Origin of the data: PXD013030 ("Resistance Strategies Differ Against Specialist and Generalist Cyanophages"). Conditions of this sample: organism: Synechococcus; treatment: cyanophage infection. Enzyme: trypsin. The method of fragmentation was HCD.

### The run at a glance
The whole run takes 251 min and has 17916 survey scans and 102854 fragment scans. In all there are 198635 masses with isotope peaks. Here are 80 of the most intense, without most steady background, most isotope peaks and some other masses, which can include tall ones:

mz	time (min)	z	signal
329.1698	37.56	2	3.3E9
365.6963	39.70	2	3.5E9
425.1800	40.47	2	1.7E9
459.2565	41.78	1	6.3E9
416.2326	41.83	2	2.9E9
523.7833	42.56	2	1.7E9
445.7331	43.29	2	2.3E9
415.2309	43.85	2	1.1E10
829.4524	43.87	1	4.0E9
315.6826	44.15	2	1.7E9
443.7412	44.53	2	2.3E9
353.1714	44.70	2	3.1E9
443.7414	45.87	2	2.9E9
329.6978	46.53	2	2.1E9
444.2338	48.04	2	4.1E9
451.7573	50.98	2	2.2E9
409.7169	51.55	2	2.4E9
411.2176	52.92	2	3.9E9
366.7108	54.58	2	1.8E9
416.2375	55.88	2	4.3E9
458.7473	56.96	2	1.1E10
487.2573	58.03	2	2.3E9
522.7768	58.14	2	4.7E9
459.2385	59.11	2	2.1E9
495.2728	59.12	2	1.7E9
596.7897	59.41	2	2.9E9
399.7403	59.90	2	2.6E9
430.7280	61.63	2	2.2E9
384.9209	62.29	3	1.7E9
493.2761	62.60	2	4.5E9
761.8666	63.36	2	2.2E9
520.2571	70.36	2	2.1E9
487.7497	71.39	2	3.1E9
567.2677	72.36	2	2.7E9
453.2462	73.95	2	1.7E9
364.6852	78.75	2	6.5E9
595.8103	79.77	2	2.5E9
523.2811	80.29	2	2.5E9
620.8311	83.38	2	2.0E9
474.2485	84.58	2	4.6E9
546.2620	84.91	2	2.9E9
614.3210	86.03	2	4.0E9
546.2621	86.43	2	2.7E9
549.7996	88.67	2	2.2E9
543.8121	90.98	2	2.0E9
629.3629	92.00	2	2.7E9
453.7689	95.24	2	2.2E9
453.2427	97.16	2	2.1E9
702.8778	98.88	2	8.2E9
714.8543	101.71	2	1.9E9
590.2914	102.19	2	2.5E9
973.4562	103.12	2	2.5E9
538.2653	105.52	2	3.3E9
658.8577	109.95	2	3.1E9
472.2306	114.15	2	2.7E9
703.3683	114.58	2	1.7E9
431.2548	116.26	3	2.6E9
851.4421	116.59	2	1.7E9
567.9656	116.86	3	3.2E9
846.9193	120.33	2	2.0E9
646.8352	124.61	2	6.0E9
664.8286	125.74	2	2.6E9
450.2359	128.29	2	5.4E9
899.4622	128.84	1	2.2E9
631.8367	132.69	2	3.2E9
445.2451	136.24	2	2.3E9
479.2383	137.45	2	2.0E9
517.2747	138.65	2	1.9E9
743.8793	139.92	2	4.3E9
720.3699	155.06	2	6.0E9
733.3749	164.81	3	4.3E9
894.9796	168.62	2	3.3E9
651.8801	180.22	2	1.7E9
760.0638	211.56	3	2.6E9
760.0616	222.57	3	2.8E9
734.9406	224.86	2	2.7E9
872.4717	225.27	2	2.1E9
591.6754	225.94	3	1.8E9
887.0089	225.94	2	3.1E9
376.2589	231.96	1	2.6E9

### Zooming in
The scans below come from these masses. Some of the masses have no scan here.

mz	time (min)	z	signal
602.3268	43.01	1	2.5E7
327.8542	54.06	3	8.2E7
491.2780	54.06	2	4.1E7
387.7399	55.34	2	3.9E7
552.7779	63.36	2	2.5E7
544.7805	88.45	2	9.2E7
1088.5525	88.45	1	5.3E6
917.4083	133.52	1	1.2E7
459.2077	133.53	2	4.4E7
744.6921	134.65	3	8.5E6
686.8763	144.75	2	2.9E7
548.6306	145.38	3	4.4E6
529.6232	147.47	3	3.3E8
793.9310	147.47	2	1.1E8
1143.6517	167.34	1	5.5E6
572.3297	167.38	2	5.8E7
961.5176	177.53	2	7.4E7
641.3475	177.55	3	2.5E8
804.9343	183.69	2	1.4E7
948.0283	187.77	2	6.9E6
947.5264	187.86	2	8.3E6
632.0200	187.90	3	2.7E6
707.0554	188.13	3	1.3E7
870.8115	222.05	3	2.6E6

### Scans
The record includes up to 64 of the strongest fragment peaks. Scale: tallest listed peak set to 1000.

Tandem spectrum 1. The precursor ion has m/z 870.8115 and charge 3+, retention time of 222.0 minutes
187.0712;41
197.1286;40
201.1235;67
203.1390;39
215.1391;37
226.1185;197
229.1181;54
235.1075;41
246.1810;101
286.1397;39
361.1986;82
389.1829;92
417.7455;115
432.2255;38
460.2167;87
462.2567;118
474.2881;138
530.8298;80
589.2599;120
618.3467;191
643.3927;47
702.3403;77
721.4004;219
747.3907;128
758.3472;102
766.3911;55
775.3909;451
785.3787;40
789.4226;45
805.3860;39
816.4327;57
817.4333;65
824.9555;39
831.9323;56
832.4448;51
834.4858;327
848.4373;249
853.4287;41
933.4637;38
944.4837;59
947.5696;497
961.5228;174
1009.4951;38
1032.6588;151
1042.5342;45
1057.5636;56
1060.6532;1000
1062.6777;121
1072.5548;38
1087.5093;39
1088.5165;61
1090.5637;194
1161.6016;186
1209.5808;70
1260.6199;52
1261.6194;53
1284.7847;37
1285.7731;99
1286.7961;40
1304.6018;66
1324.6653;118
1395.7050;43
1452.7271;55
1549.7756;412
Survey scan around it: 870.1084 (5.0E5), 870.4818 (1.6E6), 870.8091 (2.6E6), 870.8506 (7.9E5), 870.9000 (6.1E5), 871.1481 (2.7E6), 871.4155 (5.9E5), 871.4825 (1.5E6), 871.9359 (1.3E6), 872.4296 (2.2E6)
Peak identities: none
Best hit: unassigned

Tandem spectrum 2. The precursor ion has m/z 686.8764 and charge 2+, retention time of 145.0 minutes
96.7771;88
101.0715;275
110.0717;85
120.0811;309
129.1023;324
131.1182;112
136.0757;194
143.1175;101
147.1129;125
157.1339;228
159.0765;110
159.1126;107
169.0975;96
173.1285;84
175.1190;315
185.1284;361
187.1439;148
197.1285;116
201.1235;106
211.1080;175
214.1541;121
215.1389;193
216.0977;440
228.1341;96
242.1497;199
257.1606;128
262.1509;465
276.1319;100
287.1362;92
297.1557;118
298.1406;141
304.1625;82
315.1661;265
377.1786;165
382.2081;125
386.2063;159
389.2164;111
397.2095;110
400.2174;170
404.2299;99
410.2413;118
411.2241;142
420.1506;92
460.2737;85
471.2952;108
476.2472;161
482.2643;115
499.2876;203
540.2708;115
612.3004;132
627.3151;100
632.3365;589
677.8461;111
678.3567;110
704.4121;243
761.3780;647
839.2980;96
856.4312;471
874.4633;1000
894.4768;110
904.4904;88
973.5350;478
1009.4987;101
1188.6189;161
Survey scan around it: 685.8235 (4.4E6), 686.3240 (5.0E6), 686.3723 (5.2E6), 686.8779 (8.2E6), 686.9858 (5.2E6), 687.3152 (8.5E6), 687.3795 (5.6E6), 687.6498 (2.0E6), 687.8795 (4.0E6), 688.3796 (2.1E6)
Peak identities: none
Best hit: unknown

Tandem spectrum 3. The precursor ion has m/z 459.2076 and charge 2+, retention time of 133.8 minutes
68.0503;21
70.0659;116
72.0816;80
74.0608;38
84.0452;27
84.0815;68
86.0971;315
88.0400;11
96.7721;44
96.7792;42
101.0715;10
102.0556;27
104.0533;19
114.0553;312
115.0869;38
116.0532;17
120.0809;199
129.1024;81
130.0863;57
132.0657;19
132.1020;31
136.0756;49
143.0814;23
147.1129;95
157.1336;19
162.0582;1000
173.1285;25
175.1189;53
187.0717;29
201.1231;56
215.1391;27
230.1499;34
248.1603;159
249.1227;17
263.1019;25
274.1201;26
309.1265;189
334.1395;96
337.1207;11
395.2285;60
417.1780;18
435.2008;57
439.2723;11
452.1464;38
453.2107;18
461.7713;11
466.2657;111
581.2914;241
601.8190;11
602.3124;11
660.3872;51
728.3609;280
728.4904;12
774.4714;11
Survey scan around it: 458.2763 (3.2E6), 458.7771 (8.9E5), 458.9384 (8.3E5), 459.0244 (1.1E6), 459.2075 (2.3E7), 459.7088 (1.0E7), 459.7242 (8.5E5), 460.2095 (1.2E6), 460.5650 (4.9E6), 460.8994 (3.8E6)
Peak identities: 147.1129 is y1 +K | 248.1603 is y2 +T | 395.2285 is y3 +F | 466.2657 is y4 +A | 581.2914 is y5 +D | 728.3609 is y6 +F | 337.1207 is b2 +[+42.0106]-M[+15.9949]F | 452.1464 is b3 +D | 129.1024 is y1-H2O | 130.0863 is y1-NH3 | 230.1499 is y2-H2O | 162.0582 is a1 | 309.1265 is a2 | 187.0717 is int. DA | 249.1227 is int. FT | 263.1019 is int. FD | 334.1395 is int. FDA | 74.0608 is imm(T) | 84.0815 is imm(K-NH3) | 88.0400 is imm(D) | 104.0533 is imm(M) | 120.0809 is imm(F)
Best hit: [+42.0106]-M[+15.9949]FDAFTK
Est. probability: 99%
Could also be: nothing close

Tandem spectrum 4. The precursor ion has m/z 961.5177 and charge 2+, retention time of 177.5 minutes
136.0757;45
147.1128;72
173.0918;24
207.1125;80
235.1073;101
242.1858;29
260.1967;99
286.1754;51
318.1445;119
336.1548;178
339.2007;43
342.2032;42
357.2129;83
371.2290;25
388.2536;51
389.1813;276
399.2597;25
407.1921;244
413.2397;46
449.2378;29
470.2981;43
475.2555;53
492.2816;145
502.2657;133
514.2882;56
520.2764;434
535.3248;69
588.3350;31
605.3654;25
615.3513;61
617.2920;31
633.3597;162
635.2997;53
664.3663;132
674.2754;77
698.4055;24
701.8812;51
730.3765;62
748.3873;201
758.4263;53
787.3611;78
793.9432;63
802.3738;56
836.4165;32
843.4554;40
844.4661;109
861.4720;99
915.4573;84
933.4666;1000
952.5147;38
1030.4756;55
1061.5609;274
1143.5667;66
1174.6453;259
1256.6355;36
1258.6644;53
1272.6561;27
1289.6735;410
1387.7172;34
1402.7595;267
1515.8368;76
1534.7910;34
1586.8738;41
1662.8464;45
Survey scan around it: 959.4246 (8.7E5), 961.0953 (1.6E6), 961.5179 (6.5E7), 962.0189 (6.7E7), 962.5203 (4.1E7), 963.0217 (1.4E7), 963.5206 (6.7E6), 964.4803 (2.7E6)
Peak identities: 147.1128 is y1 +K | 260.1967 is y2 +I | 664.3663 is y5 +NFE[+14.0157] | 836.4165 is y7 +GD | 933.4666 is y8 +P | 1061.5609 is y9 +K | 1174.6453 is y10 +L | 1289.6735 is y11 +D | 1402.7595 is y12 +L | 701.8812 is y12 2+ | 1515.8368 is y13 +L | 758.4263 is y13 2+ | 1586.8738 is y14 +A | 793.9432 is y14 2+ | 844.4661 is y15 2+ +T | 235.1073 is b2 +AY | 336.1548 is b3 +T | 407.1921 is b4 +A | 520.2764 is b5 +L | 633.3597 is b6 +L | 748.3873 is b7 +D | 861.4720 is b8 +L | 1258.6644 is b12 | 1662.8464 is b15 +NFE[+14.0157] | 242.1858 is y2-H2O | 915.4573 is y8-H2O | 1272.6561 is y11-NH3 | 318.1445 is b3-H2O | 389.1813 is b4-H2O | 502.2657 is b5-H2O | 615.3513 is b6-H2O | 730.3765 is b7-H2O | 843.4554 is b8-H2O | 207.1125 is a2 | 492.2816 is a5 | 605.3654 is a6 | 952.5147 is prec-H2O 2+ | 173.0918 is int. TA | 286.1754 is int. TAL | 342.2032 is int. LLD | 357.2129 is int. DLK | 399.2597 is int. TALL | 413.2397 is int. ALLD | 449.2378 is int. YTAL | 470.2981 is int. LDLK | 674.2754 is int. PGDNFE[+14.0157] | 136.0757 is imm(Y)
Best hit: AYTALLDLKPGDNFE[+14.0157]IK
Est. probability: 65%
Could also be: nothing close

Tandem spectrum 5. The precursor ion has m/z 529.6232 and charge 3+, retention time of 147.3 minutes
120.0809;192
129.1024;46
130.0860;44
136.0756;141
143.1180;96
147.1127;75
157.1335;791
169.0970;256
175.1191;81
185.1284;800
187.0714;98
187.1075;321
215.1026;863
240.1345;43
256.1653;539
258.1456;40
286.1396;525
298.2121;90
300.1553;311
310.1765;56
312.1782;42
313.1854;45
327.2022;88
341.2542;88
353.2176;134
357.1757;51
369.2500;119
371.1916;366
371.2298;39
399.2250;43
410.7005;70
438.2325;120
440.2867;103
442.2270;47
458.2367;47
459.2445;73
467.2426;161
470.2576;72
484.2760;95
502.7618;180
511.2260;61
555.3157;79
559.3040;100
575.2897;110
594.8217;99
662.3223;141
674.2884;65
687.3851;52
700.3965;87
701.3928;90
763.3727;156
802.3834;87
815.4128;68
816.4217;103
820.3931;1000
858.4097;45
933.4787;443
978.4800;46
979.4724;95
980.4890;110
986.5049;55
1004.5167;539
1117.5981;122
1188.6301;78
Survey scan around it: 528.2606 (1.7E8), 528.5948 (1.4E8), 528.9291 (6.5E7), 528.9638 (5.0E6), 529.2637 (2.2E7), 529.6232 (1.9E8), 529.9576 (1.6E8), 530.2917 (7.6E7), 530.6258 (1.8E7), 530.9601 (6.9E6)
Peak identities: 147.1127 is y1 +K | 310.1765 is y2 +Y | 438.2325 is y4 +GA | 575.2897 is y5 +H | 662.3223 is y6 +S | 763.3727 is y7 +T | 820.3931 is y8 +G | 410.7005 is y8 2+ | 933.4787 is y9 +I | 467.2426 is y9 2+ | 1004.5167 is y10 +A | 502.7618 is y10 2+ | 1117.5981 is y11 +I | 559.3040 is y11 2+ | 1188.6301 is y12 +A | 594.8217 is y12 2+ | 215.1026 is b2 +VD | 286.1396 is b3 +A | 399.2250 is b4 +L | 470.2576 is b5 +A | 129.1024 is y1-H2O | 130.0860 is y1-NH3 | 802.3834 is y8-H2O | 458.2367 is y9-H2O 2+ | 986.5049 is y10-H2O | 187.1075 is a2 | 258.1456 is a3 | 371.2298 is a4 | 157.1335 is int. AL-CO | 185.1284 is int. AL | 187.0714 is int. DA | 256.1653 is int. ALA | 298.2121 is int. LAI | 300.1553 is int. DAL | 369.2500 is int. ALAI | 371.1916 is int. DALA | 136.0756 is imm(Y)
Best hit: VDALAIAIGTSHGAYK
Est. probability: 99%
Could also be: nothing close

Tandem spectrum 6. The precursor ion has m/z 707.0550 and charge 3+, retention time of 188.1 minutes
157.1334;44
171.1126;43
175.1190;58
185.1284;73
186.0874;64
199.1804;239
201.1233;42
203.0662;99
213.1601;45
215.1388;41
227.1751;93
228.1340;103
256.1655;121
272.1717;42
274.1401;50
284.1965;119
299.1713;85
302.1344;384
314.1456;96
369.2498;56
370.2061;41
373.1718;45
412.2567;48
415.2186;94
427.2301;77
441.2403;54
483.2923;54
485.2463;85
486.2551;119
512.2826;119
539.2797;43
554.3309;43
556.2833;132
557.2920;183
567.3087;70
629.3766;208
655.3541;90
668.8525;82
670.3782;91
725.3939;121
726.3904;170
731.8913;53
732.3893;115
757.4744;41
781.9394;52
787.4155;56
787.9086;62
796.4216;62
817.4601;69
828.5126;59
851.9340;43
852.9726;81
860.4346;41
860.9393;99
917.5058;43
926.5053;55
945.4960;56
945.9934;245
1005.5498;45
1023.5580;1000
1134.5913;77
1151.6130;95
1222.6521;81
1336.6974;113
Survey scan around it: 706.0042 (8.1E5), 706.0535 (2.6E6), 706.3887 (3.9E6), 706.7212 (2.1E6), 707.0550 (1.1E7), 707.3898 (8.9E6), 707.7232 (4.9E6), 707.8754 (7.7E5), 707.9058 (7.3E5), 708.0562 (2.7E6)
Peak identities: 485.2463 is y5 | 556.2833 is y6 +A | 655.3541 is y7 +V | 726.3904 is y8 +A | 926.5053 is y10 +SI | 1023.5580 is y11 +P | 512.2826 is y11 2+ | 1151.6130 is y12 +Q | 1222.6521 is y13 +A | 1336.6974 is y14 +N | 668.8525 is y14 2+ | 725.3939 is y15 2+ +I | 781.9394 is y16 2+ +L | 817.4601 is y17 2+ +A | 852.9726 is y18 2+ +A | 203.0662 is b2 +SD | 302.1344 is b3 +V | 415.2186 is b4 +L | 486.2551 is b5 +A | 557.2920 is b6 +A | 670.3782 is b7 +L | 1005.5498 is y11-H2O | 1134.5913 is y12-NH3 | 567.3087 is y12-H2O 2+ | 539.2797 is b6-H2O | 274.1401 is a3 | 157.1334 is int. LA-CO | 171.1126 is int. AV | 185.1284 is int. LA | 186.0874 is int. NA | 201.1233 is int. SI | 213.1601 is int. VL | 228.1340 is int. IN | 256.1655 is int. LAA | 299.1713 is int. INA | 314.1456 is int. NAQ | 369.2498 is int. LAAL | 412.2567 is int. ALIN | 427.2301 is int. INAQ
Best hit: SDVLAALINAQPSIAVAGSHGK
Est. probability: 99%
Could also be: nothing close
Likely interfering peptide: IIGLEQGADDYLAKPFLPR/3 at m/z 706.05, with 175.1190 is y1 | 227.1751 is b2 | 272.1717 is y2 | 284.1965 is b3 | 629.3766 is y5 | 757.4744 is y6 | 828.5126 is y7

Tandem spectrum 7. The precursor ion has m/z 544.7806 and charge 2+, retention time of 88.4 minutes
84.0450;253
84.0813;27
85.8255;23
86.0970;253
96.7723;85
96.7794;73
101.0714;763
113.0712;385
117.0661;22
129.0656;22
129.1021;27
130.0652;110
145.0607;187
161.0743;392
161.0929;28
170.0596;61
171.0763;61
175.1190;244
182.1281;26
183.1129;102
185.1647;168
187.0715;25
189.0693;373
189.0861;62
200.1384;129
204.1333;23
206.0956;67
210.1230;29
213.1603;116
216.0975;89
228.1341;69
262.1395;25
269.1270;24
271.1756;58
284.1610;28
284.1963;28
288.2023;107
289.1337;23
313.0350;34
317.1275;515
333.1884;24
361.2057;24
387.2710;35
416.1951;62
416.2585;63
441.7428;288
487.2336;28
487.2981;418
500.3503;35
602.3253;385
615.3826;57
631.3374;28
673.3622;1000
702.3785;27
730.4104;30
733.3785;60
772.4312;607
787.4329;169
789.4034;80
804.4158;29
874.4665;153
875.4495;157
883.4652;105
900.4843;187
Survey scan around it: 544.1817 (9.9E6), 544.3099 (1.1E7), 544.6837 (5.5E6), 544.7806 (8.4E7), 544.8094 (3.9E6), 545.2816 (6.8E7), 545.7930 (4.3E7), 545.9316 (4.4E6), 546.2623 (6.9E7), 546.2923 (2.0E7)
Peak identities: 175.1190 is y1 +R | 288.2023 is y2 +L | 416.2585 is y3 +Q | 487.2981 is y4 +A | 602.3253 is y5 +D | 673.3622 is y6 +A | 772.4312 is y7 +V | 900.4843 is y8 +Q | 189.0693 is b2 +GM | 317.1275 is b3 +Q | 416.1951 is b4 +V | 487.2336 is b5 +A | 271.1756 is y2-NH3 | 883.4652 is y8-NH3 | 441.7428 is y8-H2O 2+ | 161.0743 is a2 | 289.1337 is a3 | 187.0715 is int. AD | 200.1384 is int. QV-CO | 228.1341 is int. QV | 84.0450 is imm(Q-NH3) | 86.0970 is imm(L/I) | 101.0714 is imm(Q)
Best hit: GMQVADAQLR
Est. probability: 99%
Could also be: nothing close

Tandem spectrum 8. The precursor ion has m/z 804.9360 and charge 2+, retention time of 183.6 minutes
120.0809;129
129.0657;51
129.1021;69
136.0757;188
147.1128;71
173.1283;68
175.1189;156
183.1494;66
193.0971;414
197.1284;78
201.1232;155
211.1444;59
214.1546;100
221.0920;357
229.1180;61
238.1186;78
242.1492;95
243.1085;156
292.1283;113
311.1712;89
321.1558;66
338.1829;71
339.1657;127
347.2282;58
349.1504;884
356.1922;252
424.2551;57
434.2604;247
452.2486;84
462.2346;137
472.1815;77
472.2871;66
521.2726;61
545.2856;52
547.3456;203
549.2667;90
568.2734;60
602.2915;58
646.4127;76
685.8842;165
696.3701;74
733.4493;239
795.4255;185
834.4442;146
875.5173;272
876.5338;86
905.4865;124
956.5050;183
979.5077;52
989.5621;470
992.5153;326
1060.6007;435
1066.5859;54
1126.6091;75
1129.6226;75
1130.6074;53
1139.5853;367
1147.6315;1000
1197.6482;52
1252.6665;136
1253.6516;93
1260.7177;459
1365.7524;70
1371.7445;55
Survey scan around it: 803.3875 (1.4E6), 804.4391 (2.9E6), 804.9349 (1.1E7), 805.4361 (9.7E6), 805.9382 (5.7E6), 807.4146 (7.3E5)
Peak identities: 147.1128 is y1 +K | 347.2282 is y3 +SL | 434.2604 is y4 +S | 547.3456 is y5 +L | 646.4127 is y6 +V | 733.4493 is y7 +S | 875.5173 is y9 +AA | 989.5621 is y10 +N | 1060.6007 is y11 +A | 1147.6315 is y12 +S | 1260.7177 is y13 +L | 221.0920 is b2 +GY | 349.1504 is b3 +Q | 462.2346 is b4 +L | 549.2667 is b5 +S | 129.1021 is y1-H2O | 1129.6226 is y12-H2O | 1130.6074 is y12-NH3 | 1371.7445 is y14-NH3 | 685.8842 is y14-H2O 2+ | 602.2915 is b6-H2O | 193.0971 is a2 | 321.1558 is a3 | 521.2726 is a5 | 173.1283 is int. LS-CO | 201.1232 is int. LS | 214.1546 is int. QL-CO | 242.1492 is int. QL | 292.1283 is int. YQ | 136.0757 is imm(Y)
Best hit: GYQLSANAASVLSSLK
Est. probability: 99%
Could also be: nothing close

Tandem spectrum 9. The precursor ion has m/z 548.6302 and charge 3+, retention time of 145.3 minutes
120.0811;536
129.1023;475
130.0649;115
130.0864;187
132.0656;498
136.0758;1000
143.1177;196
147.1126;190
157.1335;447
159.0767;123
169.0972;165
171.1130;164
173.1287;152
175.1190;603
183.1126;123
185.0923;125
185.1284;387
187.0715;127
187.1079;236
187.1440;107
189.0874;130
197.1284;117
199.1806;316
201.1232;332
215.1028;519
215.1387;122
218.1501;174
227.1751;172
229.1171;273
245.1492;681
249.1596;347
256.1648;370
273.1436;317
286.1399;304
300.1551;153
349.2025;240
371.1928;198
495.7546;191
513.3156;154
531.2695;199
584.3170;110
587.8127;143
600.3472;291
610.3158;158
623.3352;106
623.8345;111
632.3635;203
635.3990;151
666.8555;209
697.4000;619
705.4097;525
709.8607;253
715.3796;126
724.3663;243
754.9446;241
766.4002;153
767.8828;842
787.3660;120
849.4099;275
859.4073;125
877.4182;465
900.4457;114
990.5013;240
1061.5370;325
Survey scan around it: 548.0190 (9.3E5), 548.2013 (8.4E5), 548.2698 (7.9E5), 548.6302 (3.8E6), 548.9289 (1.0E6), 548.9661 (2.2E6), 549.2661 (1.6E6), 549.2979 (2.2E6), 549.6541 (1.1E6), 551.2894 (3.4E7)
Relative to scan 5, the neutral mass is about 57.02 Da heavier. Recurring here: scan 5's b2, b3 and y1. Shifted by that mass, divided by the ion's charge: scan 5's y8 to 877.4182, y9 to 990.5013, y9 2+ to 495.7546, y10 to 1061.5370, y10 2+ to 531.2695.
Peak identities: 147.1126 is y1 +K | 877.4182 is y8 | 990.5013 is y9 +I | 495.7546 is y9 2+ | 1061.5370 is y10 +A | 531.2695 is y10 2+ | 587.8127 is y11 2+ +I | 623.3352 is y12 2+ +A | 215.1028 is b2 +VD | 286.1399 is b3 +A | 129.1023 is y1-H2O | 130.0864 is y1-NH3 | 859.4073 is y8-H2O | 187.1079 is a2 | 256.1648 is int. ALA | 300.1551 is int. DAL | 371.1928 is int. DALA | 136.0758 is imm(Y) | 623.8345 is y12 2+ 13C
Best hit: VDALAIAIGTSH[+57.0215]GAYK
Est. probability: 65%
Could also be: nothing close

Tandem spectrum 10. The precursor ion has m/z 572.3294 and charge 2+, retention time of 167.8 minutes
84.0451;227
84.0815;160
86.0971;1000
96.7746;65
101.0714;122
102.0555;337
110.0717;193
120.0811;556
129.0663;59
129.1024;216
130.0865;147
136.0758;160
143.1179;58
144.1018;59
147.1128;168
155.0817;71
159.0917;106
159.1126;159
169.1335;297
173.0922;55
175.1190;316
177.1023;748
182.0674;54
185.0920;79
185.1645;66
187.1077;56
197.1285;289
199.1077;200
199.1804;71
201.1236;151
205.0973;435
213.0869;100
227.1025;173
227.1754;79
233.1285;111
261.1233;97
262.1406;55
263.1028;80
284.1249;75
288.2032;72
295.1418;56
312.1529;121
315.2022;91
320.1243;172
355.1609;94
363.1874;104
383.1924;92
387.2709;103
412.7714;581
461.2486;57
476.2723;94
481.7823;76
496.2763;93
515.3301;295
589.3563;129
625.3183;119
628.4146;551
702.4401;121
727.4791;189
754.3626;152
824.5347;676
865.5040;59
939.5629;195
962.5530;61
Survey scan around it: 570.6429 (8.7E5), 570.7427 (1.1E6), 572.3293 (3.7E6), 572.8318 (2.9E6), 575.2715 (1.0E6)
Peak identities: 175.1190 is y1 +R | 288.2032 is y2 +L | 387.2709 is y3 +V | 515.3301 is y4 +Q | 628.4146 is y5 +I | 727.4791 is y6 +V | 824.5347 is y7 +P | 412.7714 is y7 2+ | 939.5629 is y8 +D | 205.0973 is b2 +GF | 320.1243 is b3 +D | 177.1023 is a2 | 169.1335 is int. PV-CO | 185.0920 is int. DP-CO | 197.1285 is int. PV | 213.0869 is int. DP | 263.1028 is int. FD | 312.1529 is int. DPV | 84.0451 is imm(Q-NH3) | 86.0971 is imm(L/I) | 101.0714 is imm(Q) | 120.0811 is imm(F)
Best hit: GFDPVIQVLR
Est. probability: 99%
Could also be: nothing close

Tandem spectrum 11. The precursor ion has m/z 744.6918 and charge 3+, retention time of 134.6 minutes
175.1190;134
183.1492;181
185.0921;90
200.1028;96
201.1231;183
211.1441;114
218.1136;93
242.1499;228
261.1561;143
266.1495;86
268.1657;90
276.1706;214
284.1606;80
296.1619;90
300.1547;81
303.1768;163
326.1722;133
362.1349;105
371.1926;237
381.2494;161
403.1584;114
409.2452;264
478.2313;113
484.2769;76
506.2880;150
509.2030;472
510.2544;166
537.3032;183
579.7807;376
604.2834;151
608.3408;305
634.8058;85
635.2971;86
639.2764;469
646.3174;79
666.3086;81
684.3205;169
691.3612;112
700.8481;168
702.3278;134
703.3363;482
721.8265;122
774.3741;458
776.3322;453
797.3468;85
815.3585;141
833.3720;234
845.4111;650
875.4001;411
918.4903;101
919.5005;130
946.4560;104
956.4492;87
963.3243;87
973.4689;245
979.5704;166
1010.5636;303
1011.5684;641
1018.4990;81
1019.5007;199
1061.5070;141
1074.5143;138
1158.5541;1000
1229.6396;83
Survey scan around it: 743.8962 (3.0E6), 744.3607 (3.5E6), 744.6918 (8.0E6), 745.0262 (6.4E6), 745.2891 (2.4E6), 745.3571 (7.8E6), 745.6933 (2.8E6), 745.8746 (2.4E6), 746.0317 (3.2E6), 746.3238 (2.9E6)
Peak identities: 175.1190 is y1 +R | 604.2834 is y4 +EHY | 776.3322 is y6 +GD | 875.4001 is y7 +V | 1061.5070 is y9 +SV | 1158.5541 is y10 +P | 579.7807 is y10 2+ | 211.1441 is b2 +PL | 326.1722 is b3 +D | 702.3278 is b7 | 833.3720 is b8 +M | 946.4560 is b9 +L | 1074.5143 is b10 +Q | 634.8058 is y11-H2O 2+ | 635.2971 is y11-NH3 2+ | 684.3205 is b7-H2O | 815.3585 is b8-H2O | 183.1492 is a2 | 266.1495 is int. PSV-H2O | 284.1606 is int. PSV | 371.1926 is int. VVGD
Best hit: PLDSTSTMLQPSVVGDEHYR
Est. probability: 99%
Could also be: nothing close

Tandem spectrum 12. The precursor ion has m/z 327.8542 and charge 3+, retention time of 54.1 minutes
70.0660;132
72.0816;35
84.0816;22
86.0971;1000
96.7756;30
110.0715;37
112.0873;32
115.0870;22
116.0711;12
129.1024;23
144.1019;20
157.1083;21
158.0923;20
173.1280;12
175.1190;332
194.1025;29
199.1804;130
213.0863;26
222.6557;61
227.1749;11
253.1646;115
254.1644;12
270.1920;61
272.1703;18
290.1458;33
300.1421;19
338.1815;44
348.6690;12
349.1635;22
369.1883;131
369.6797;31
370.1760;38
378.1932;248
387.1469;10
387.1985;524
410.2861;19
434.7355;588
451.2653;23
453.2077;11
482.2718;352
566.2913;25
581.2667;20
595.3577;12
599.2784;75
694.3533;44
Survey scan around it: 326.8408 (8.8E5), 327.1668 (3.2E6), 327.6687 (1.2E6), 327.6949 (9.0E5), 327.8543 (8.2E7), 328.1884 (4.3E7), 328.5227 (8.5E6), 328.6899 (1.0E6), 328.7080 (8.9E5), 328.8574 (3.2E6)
Peak identities: 175.1190 is y1 +R | 290.1458 is y2 +D | 387.1985 is y3 +P | 194.1025 is y3 2+ | 599.2784 is y5 +PD | 300.1421 is y5 2+ | 378.1932 is y6 2+ +R | 434.7355 is y7 2+ +I | 227.1749 is b2 +LI | 595.3577 is b5 +RPD | 157.1083 is y1-H2O | 158.0923 is y1-NH3 | 369.1883 is y3-H2O | 370.1760 is y3-NH3 | 581.2667 is y5-H2O | 369.6797 is y6-NH3 2+ | 199.1804 is a2 | 213.0863 is int. PD | 270.1920 is int. IR | 482.2718 is int. IRPD | 70.0660 is imm(P) | 86.0971 is imm(L/I) | 112.0873 is imm(R-NH3)
Best hit: LIRPDPDR
Est. probability: 99%
Could also be: nothing close

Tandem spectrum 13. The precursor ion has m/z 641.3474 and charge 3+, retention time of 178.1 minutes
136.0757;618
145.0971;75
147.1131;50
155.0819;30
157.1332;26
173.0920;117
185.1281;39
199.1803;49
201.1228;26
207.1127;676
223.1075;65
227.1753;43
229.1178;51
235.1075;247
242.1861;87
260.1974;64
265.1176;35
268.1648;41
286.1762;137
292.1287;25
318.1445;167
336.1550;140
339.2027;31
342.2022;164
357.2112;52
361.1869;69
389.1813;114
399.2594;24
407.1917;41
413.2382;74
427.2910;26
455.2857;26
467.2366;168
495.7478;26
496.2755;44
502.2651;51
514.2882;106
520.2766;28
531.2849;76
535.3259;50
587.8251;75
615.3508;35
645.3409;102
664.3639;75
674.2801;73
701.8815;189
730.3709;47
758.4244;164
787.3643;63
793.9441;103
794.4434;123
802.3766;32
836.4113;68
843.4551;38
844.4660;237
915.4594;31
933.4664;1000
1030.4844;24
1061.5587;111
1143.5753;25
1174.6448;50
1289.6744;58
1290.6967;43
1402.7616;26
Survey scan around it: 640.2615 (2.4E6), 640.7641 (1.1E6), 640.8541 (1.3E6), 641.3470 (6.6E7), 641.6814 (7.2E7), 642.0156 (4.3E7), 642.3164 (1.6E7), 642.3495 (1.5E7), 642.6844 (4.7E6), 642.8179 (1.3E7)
Peak identities: 147.1131 is y1 +K | 260.1974 is y2 +I | 664.3639 is y5 +NFE[+14.0157] | 836.4113 is y7 +GD | 933.4664 is y8 +P | 467.2366 is y8 2+ | 1061.5587 is y9 +K | 531.2849 is y9 2+ | 1174.6448 is y10 +L | 587.8251 is y10 2+ | 1289.6744 is y11 +D | 645.3409 is y11 2+ | 1402.7616 is y12 +L | 701.8815 is y12 2+ | 758.4244 is y13 2+ +L | 793.9441 is y14 2+ +A | 844.4660 is y15 2+ +T | 235.1075 is b2 +AY | 336.1550 is b3 +T | 407.1917 is b4 +A | 520.2766 is b5 +L | 242.1861 is y2-H2O | 915.4594 is y8-H2O | 318.1445 is b3-H2O | 389.1813 is b4-H2O | 502.2651 is b5-H2O | 615.3508 is b6-H2O | 730.3709 is b7-H2O | 843.4551 is b8-H2O | 207.1127 is a2 | 145.0971 is int. TA-CO | 155.0819 is int. PG | 157.1332 is int. AL-CO | 173.0920 is int. TA | 185.1281 is int. AL | 199.1803 is int. LL-CO | 201.1228 is int. LD-CO | 227.1753 is int. LL | 229.1178 is int. LD | 265.1176 is int. YT | 268.1648 is int. TAL-H2O | 286.1762 is int. TAL | 342.2022 is int. LLD | 357.2112 is int. DLK | 399.2594 is int. TALL | 413.2382 is int. ALLD | 455.2857 is int. LLDL | 674.2801 is int. PGDNFE[+14.0157] | 136.0757 is imm(Y) | 794.4434 is y14 2+ 13C
Best hit: AYTALLDLKPGDNFE[+14.0157]IK
Est. probability: 80%
Could also be: nothing close

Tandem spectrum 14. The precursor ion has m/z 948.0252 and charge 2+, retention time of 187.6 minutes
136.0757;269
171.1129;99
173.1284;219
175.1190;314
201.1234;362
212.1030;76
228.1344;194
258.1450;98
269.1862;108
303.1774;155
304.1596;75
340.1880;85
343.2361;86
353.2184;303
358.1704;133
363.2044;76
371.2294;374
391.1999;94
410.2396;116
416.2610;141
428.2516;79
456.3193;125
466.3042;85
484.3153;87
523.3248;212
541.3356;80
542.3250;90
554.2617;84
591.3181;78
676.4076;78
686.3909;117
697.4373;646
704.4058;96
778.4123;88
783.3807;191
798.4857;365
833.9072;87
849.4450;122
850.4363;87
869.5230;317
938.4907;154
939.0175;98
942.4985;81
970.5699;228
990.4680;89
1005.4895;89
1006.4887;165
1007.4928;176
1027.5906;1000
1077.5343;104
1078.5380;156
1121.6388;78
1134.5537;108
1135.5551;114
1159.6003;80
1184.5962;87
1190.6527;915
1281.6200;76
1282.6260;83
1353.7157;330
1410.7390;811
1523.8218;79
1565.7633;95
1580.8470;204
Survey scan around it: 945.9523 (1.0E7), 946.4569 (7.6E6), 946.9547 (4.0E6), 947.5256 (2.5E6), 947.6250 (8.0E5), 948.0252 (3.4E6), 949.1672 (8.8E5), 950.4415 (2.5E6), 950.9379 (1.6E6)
Peak identities: 175.1190 is y1 +R | 303.1774 is y2 +Q | 416.2610 is y3 +I | 697.4373 is y6 +PAL | 798.4857 is y7 +T | 869.5230 is y8 +A | 970.5699 is y9 +T | 1027.5906 is y10 +G | 1190.6527 is y11 +Y | 1353.7157 is y12 +Y | 1410.7390 is y13 +G | 1523.8218 is y14 +L | 1580.8470 is y15 +G | 201.1234 is b2 +SL | 371.2294 is b4 +IG | 484.3153 is b5 +L | 541.3356 is b6 +G | 353.2184 is b4-H2O | 466.3042 is b5-H2O | 523.3248 is b6-H2O | 686.3909 is b7-H2O | 849.4450 is b8-H2O | 173.1284 is a2 | 343.2361 is a4 | 456.3193 is a5 | 939.0175 is prec-NH3 2+ | 171.1129 is int. IG | 228.1344 is int. GLG | 391.1999 is int. GLGY | 136.0757 is imm(Y)
Best hit: SLIGLGYYGTATPALIQR at M+1
Est. probability: 99%
Could also be: nothing close

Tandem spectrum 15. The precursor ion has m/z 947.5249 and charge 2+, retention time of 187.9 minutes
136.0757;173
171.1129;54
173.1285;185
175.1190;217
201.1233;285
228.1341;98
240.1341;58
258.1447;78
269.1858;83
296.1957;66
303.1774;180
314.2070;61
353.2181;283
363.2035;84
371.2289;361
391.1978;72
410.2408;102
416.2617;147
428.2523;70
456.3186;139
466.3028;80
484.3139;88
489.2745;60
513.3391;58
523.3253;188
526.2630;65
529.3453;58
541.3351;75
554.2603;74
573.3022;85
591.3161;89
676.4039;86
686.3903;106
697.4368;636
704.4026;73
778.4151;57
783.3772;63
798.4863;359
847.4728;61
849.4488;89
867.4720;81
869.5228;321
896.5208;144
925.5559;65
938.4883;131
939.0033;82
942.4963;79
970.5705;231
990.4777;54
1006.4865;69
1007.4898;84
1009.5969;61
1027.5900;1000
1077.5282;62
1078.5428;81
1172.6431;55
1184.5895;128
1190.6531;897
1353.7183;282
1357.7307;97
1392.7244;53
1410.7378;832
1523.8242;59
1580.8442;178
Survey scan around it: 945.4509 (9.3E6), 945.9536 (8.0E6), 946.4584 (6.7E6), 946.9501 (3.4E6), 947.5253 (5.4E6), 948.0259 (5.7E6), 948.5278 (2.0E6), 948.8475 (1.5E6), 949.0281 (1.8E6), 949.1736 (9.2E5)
Peak identities: 175.1190 is y1 +R | 303.1774 is y2 +Q | 416.2617 is y3 +I | 529.3453 is y4 +L | 697.4368 is y6 +PA | 798.4863 is y7 +T | 869.5228 is y8 +A | 970.5705 is y9 +T | 1027.5900 is y10 +G | 1190.6531 is y11 +Y | 1353.7183 is y12 +Y | 1410.7378 is y13 +G | 1523.8242 is y14 +L | 1580.8442 is y15 +G | 847.4728 is y16 2+ +I | 201.1233 is b2 +SL | 314.2070 is b3 +I | 371.2289 is b4 +G | 484.3139 is b5 +L | 541.3351 is b6 +G | 704.4026 is b7 +Y | 1172.6431 is y11-H2O | 1392.7244 is y13-H2O | 296.1957 is b3-H2O | 353.2181 is b4-H2O | 466.3028 is b5-H2O | 523.3253 is b6-H2O | 686.3903 is b7-H2O | 849.4488 is b8-H2O | 173.1285 is a2 | 456.3186 is a5 | 513.3391 is a6 | 676.4039 is a7 | 171.1129 is int. IG | 228.1341 is int. GLG | 391.1978 is int. GLGY | 136.0757 is imm(Y)
Best hit: SLIGLGYYGTATPALIQR
Est. probability: 99%
Could also be: nothing close

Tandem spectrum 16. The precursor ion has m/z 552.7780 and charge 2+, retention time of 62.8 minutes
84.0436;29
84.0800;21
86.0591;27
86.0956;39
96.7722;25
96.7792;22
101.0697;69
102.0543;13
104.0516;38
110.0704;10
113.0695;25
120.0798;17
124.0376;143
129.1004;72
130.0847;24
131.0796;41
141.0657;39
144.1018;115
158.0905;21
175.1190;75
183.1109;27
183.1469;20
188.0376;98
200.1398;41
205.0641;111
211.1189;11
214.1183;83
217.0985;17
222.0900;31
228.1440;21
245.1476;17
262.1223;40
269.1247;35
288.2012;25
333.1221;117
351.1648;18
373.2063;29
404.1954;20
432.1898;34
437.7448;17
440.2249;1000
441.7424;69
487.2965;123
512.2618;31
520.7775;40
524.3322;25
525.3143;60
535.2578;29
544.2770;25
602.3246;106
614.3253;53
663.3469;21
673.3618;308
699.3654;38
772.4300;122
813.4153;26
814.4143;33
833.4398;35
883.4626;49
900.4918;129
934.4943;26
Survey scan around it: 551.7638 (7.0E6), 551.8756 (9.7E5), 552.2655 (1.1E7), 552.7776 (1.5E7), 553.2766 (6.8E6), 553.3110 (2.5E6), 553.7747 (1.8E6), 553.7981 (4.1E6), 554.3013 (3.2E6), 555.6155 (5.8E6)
Relative to scan 7, this peptide measures about 15.99 Da heavier. Shared peaks include scan 7's y1, y2, y4, y5, y6, y7 and y8. Shifted by that mass: scan 7's b2 to 205.0641, b3 to 333.1221, b4 to 432.1898.
Peak identities: 175.1190 is y1 +R | 288.2012 is y2 +L | 487.2965 is y4 +AQ | 602.3246 is y5 +D | 673.3618 is y6 +A | 772.4300 is y7 +V | 900.4918 is y8 +Q | 205.0641 is b2 +GM[+15.9949] | 333.1221 is b3 +Q | 432.1898 is b4 +V | 158.0905 is y1-NH3 | 883.4626 is y8-NH3 | 441.7424 is y8-H2O 2+ | 141.0657 is b2-CH4SO | 269.1247 is b3-CH4SO | 404.1954 is a4 | 520.7775 is prec-CH4SO 2+ | 84.0436 is imm(Q-NH3) | 86.0956 is imm(L/I) | 101.0697 is imm(Q) | 104.0516 is imm(M)
Best hit: GM[+15.9949]QVADAQLR
Est. probability: 99%
Could also be: nothing close

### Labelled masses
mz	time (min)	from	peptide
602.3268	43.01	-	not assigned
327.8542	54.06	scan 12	LIRPDPDR
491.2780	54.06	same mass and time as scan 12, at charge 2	LIRPDPDR
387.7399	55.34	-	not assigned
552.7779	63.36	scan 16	GM[+15.9949]QVADAQLR
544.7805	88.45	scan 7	GMQVADAQLR
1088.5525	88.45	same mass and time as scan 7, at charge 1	GMQVADAQLR
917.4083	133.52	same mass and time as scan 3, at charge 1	[+42.0106]-M[+15.9949]FDAFTK
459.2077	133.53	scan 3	[+42.0106]-M[+15.9949]FDAFTK
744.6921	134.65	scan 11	PLDSTSTMLQPSVVGDEHYR
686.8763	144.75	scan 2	not assigned
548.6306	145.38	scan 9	VDALAIAIGTSH[+57.0215]GAYK (uncertain)
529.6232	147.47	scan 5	VDALAIAIGTSHGAYK
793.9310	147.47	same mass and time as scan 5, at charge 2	VDALAIAIGTSHGAYK
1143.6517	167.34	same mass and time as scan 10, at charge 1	GFDPVIQVLR
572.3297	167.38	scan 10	GFDPVIQVLR
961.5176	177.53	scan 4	AYTALLDLKPGDNFE[+14.0157]IK (uncertain)
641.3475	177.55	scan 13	AYTALLDLKPGDNFE[+14.0157]IK (uncertain)
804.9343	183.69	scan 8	GYQLSANAASVLSSLK
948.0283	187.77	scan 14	SLIGLGYYGTATPALIQR at M+1
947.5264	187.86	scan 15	SLIGLGYYGTATPALIQR
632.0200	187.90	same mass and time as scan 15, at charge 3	SLIGLGYYGTATPALIQR
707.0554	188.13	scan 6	SDVLAALINAQPSIAVAGSHGK
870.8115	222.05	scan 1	not assigned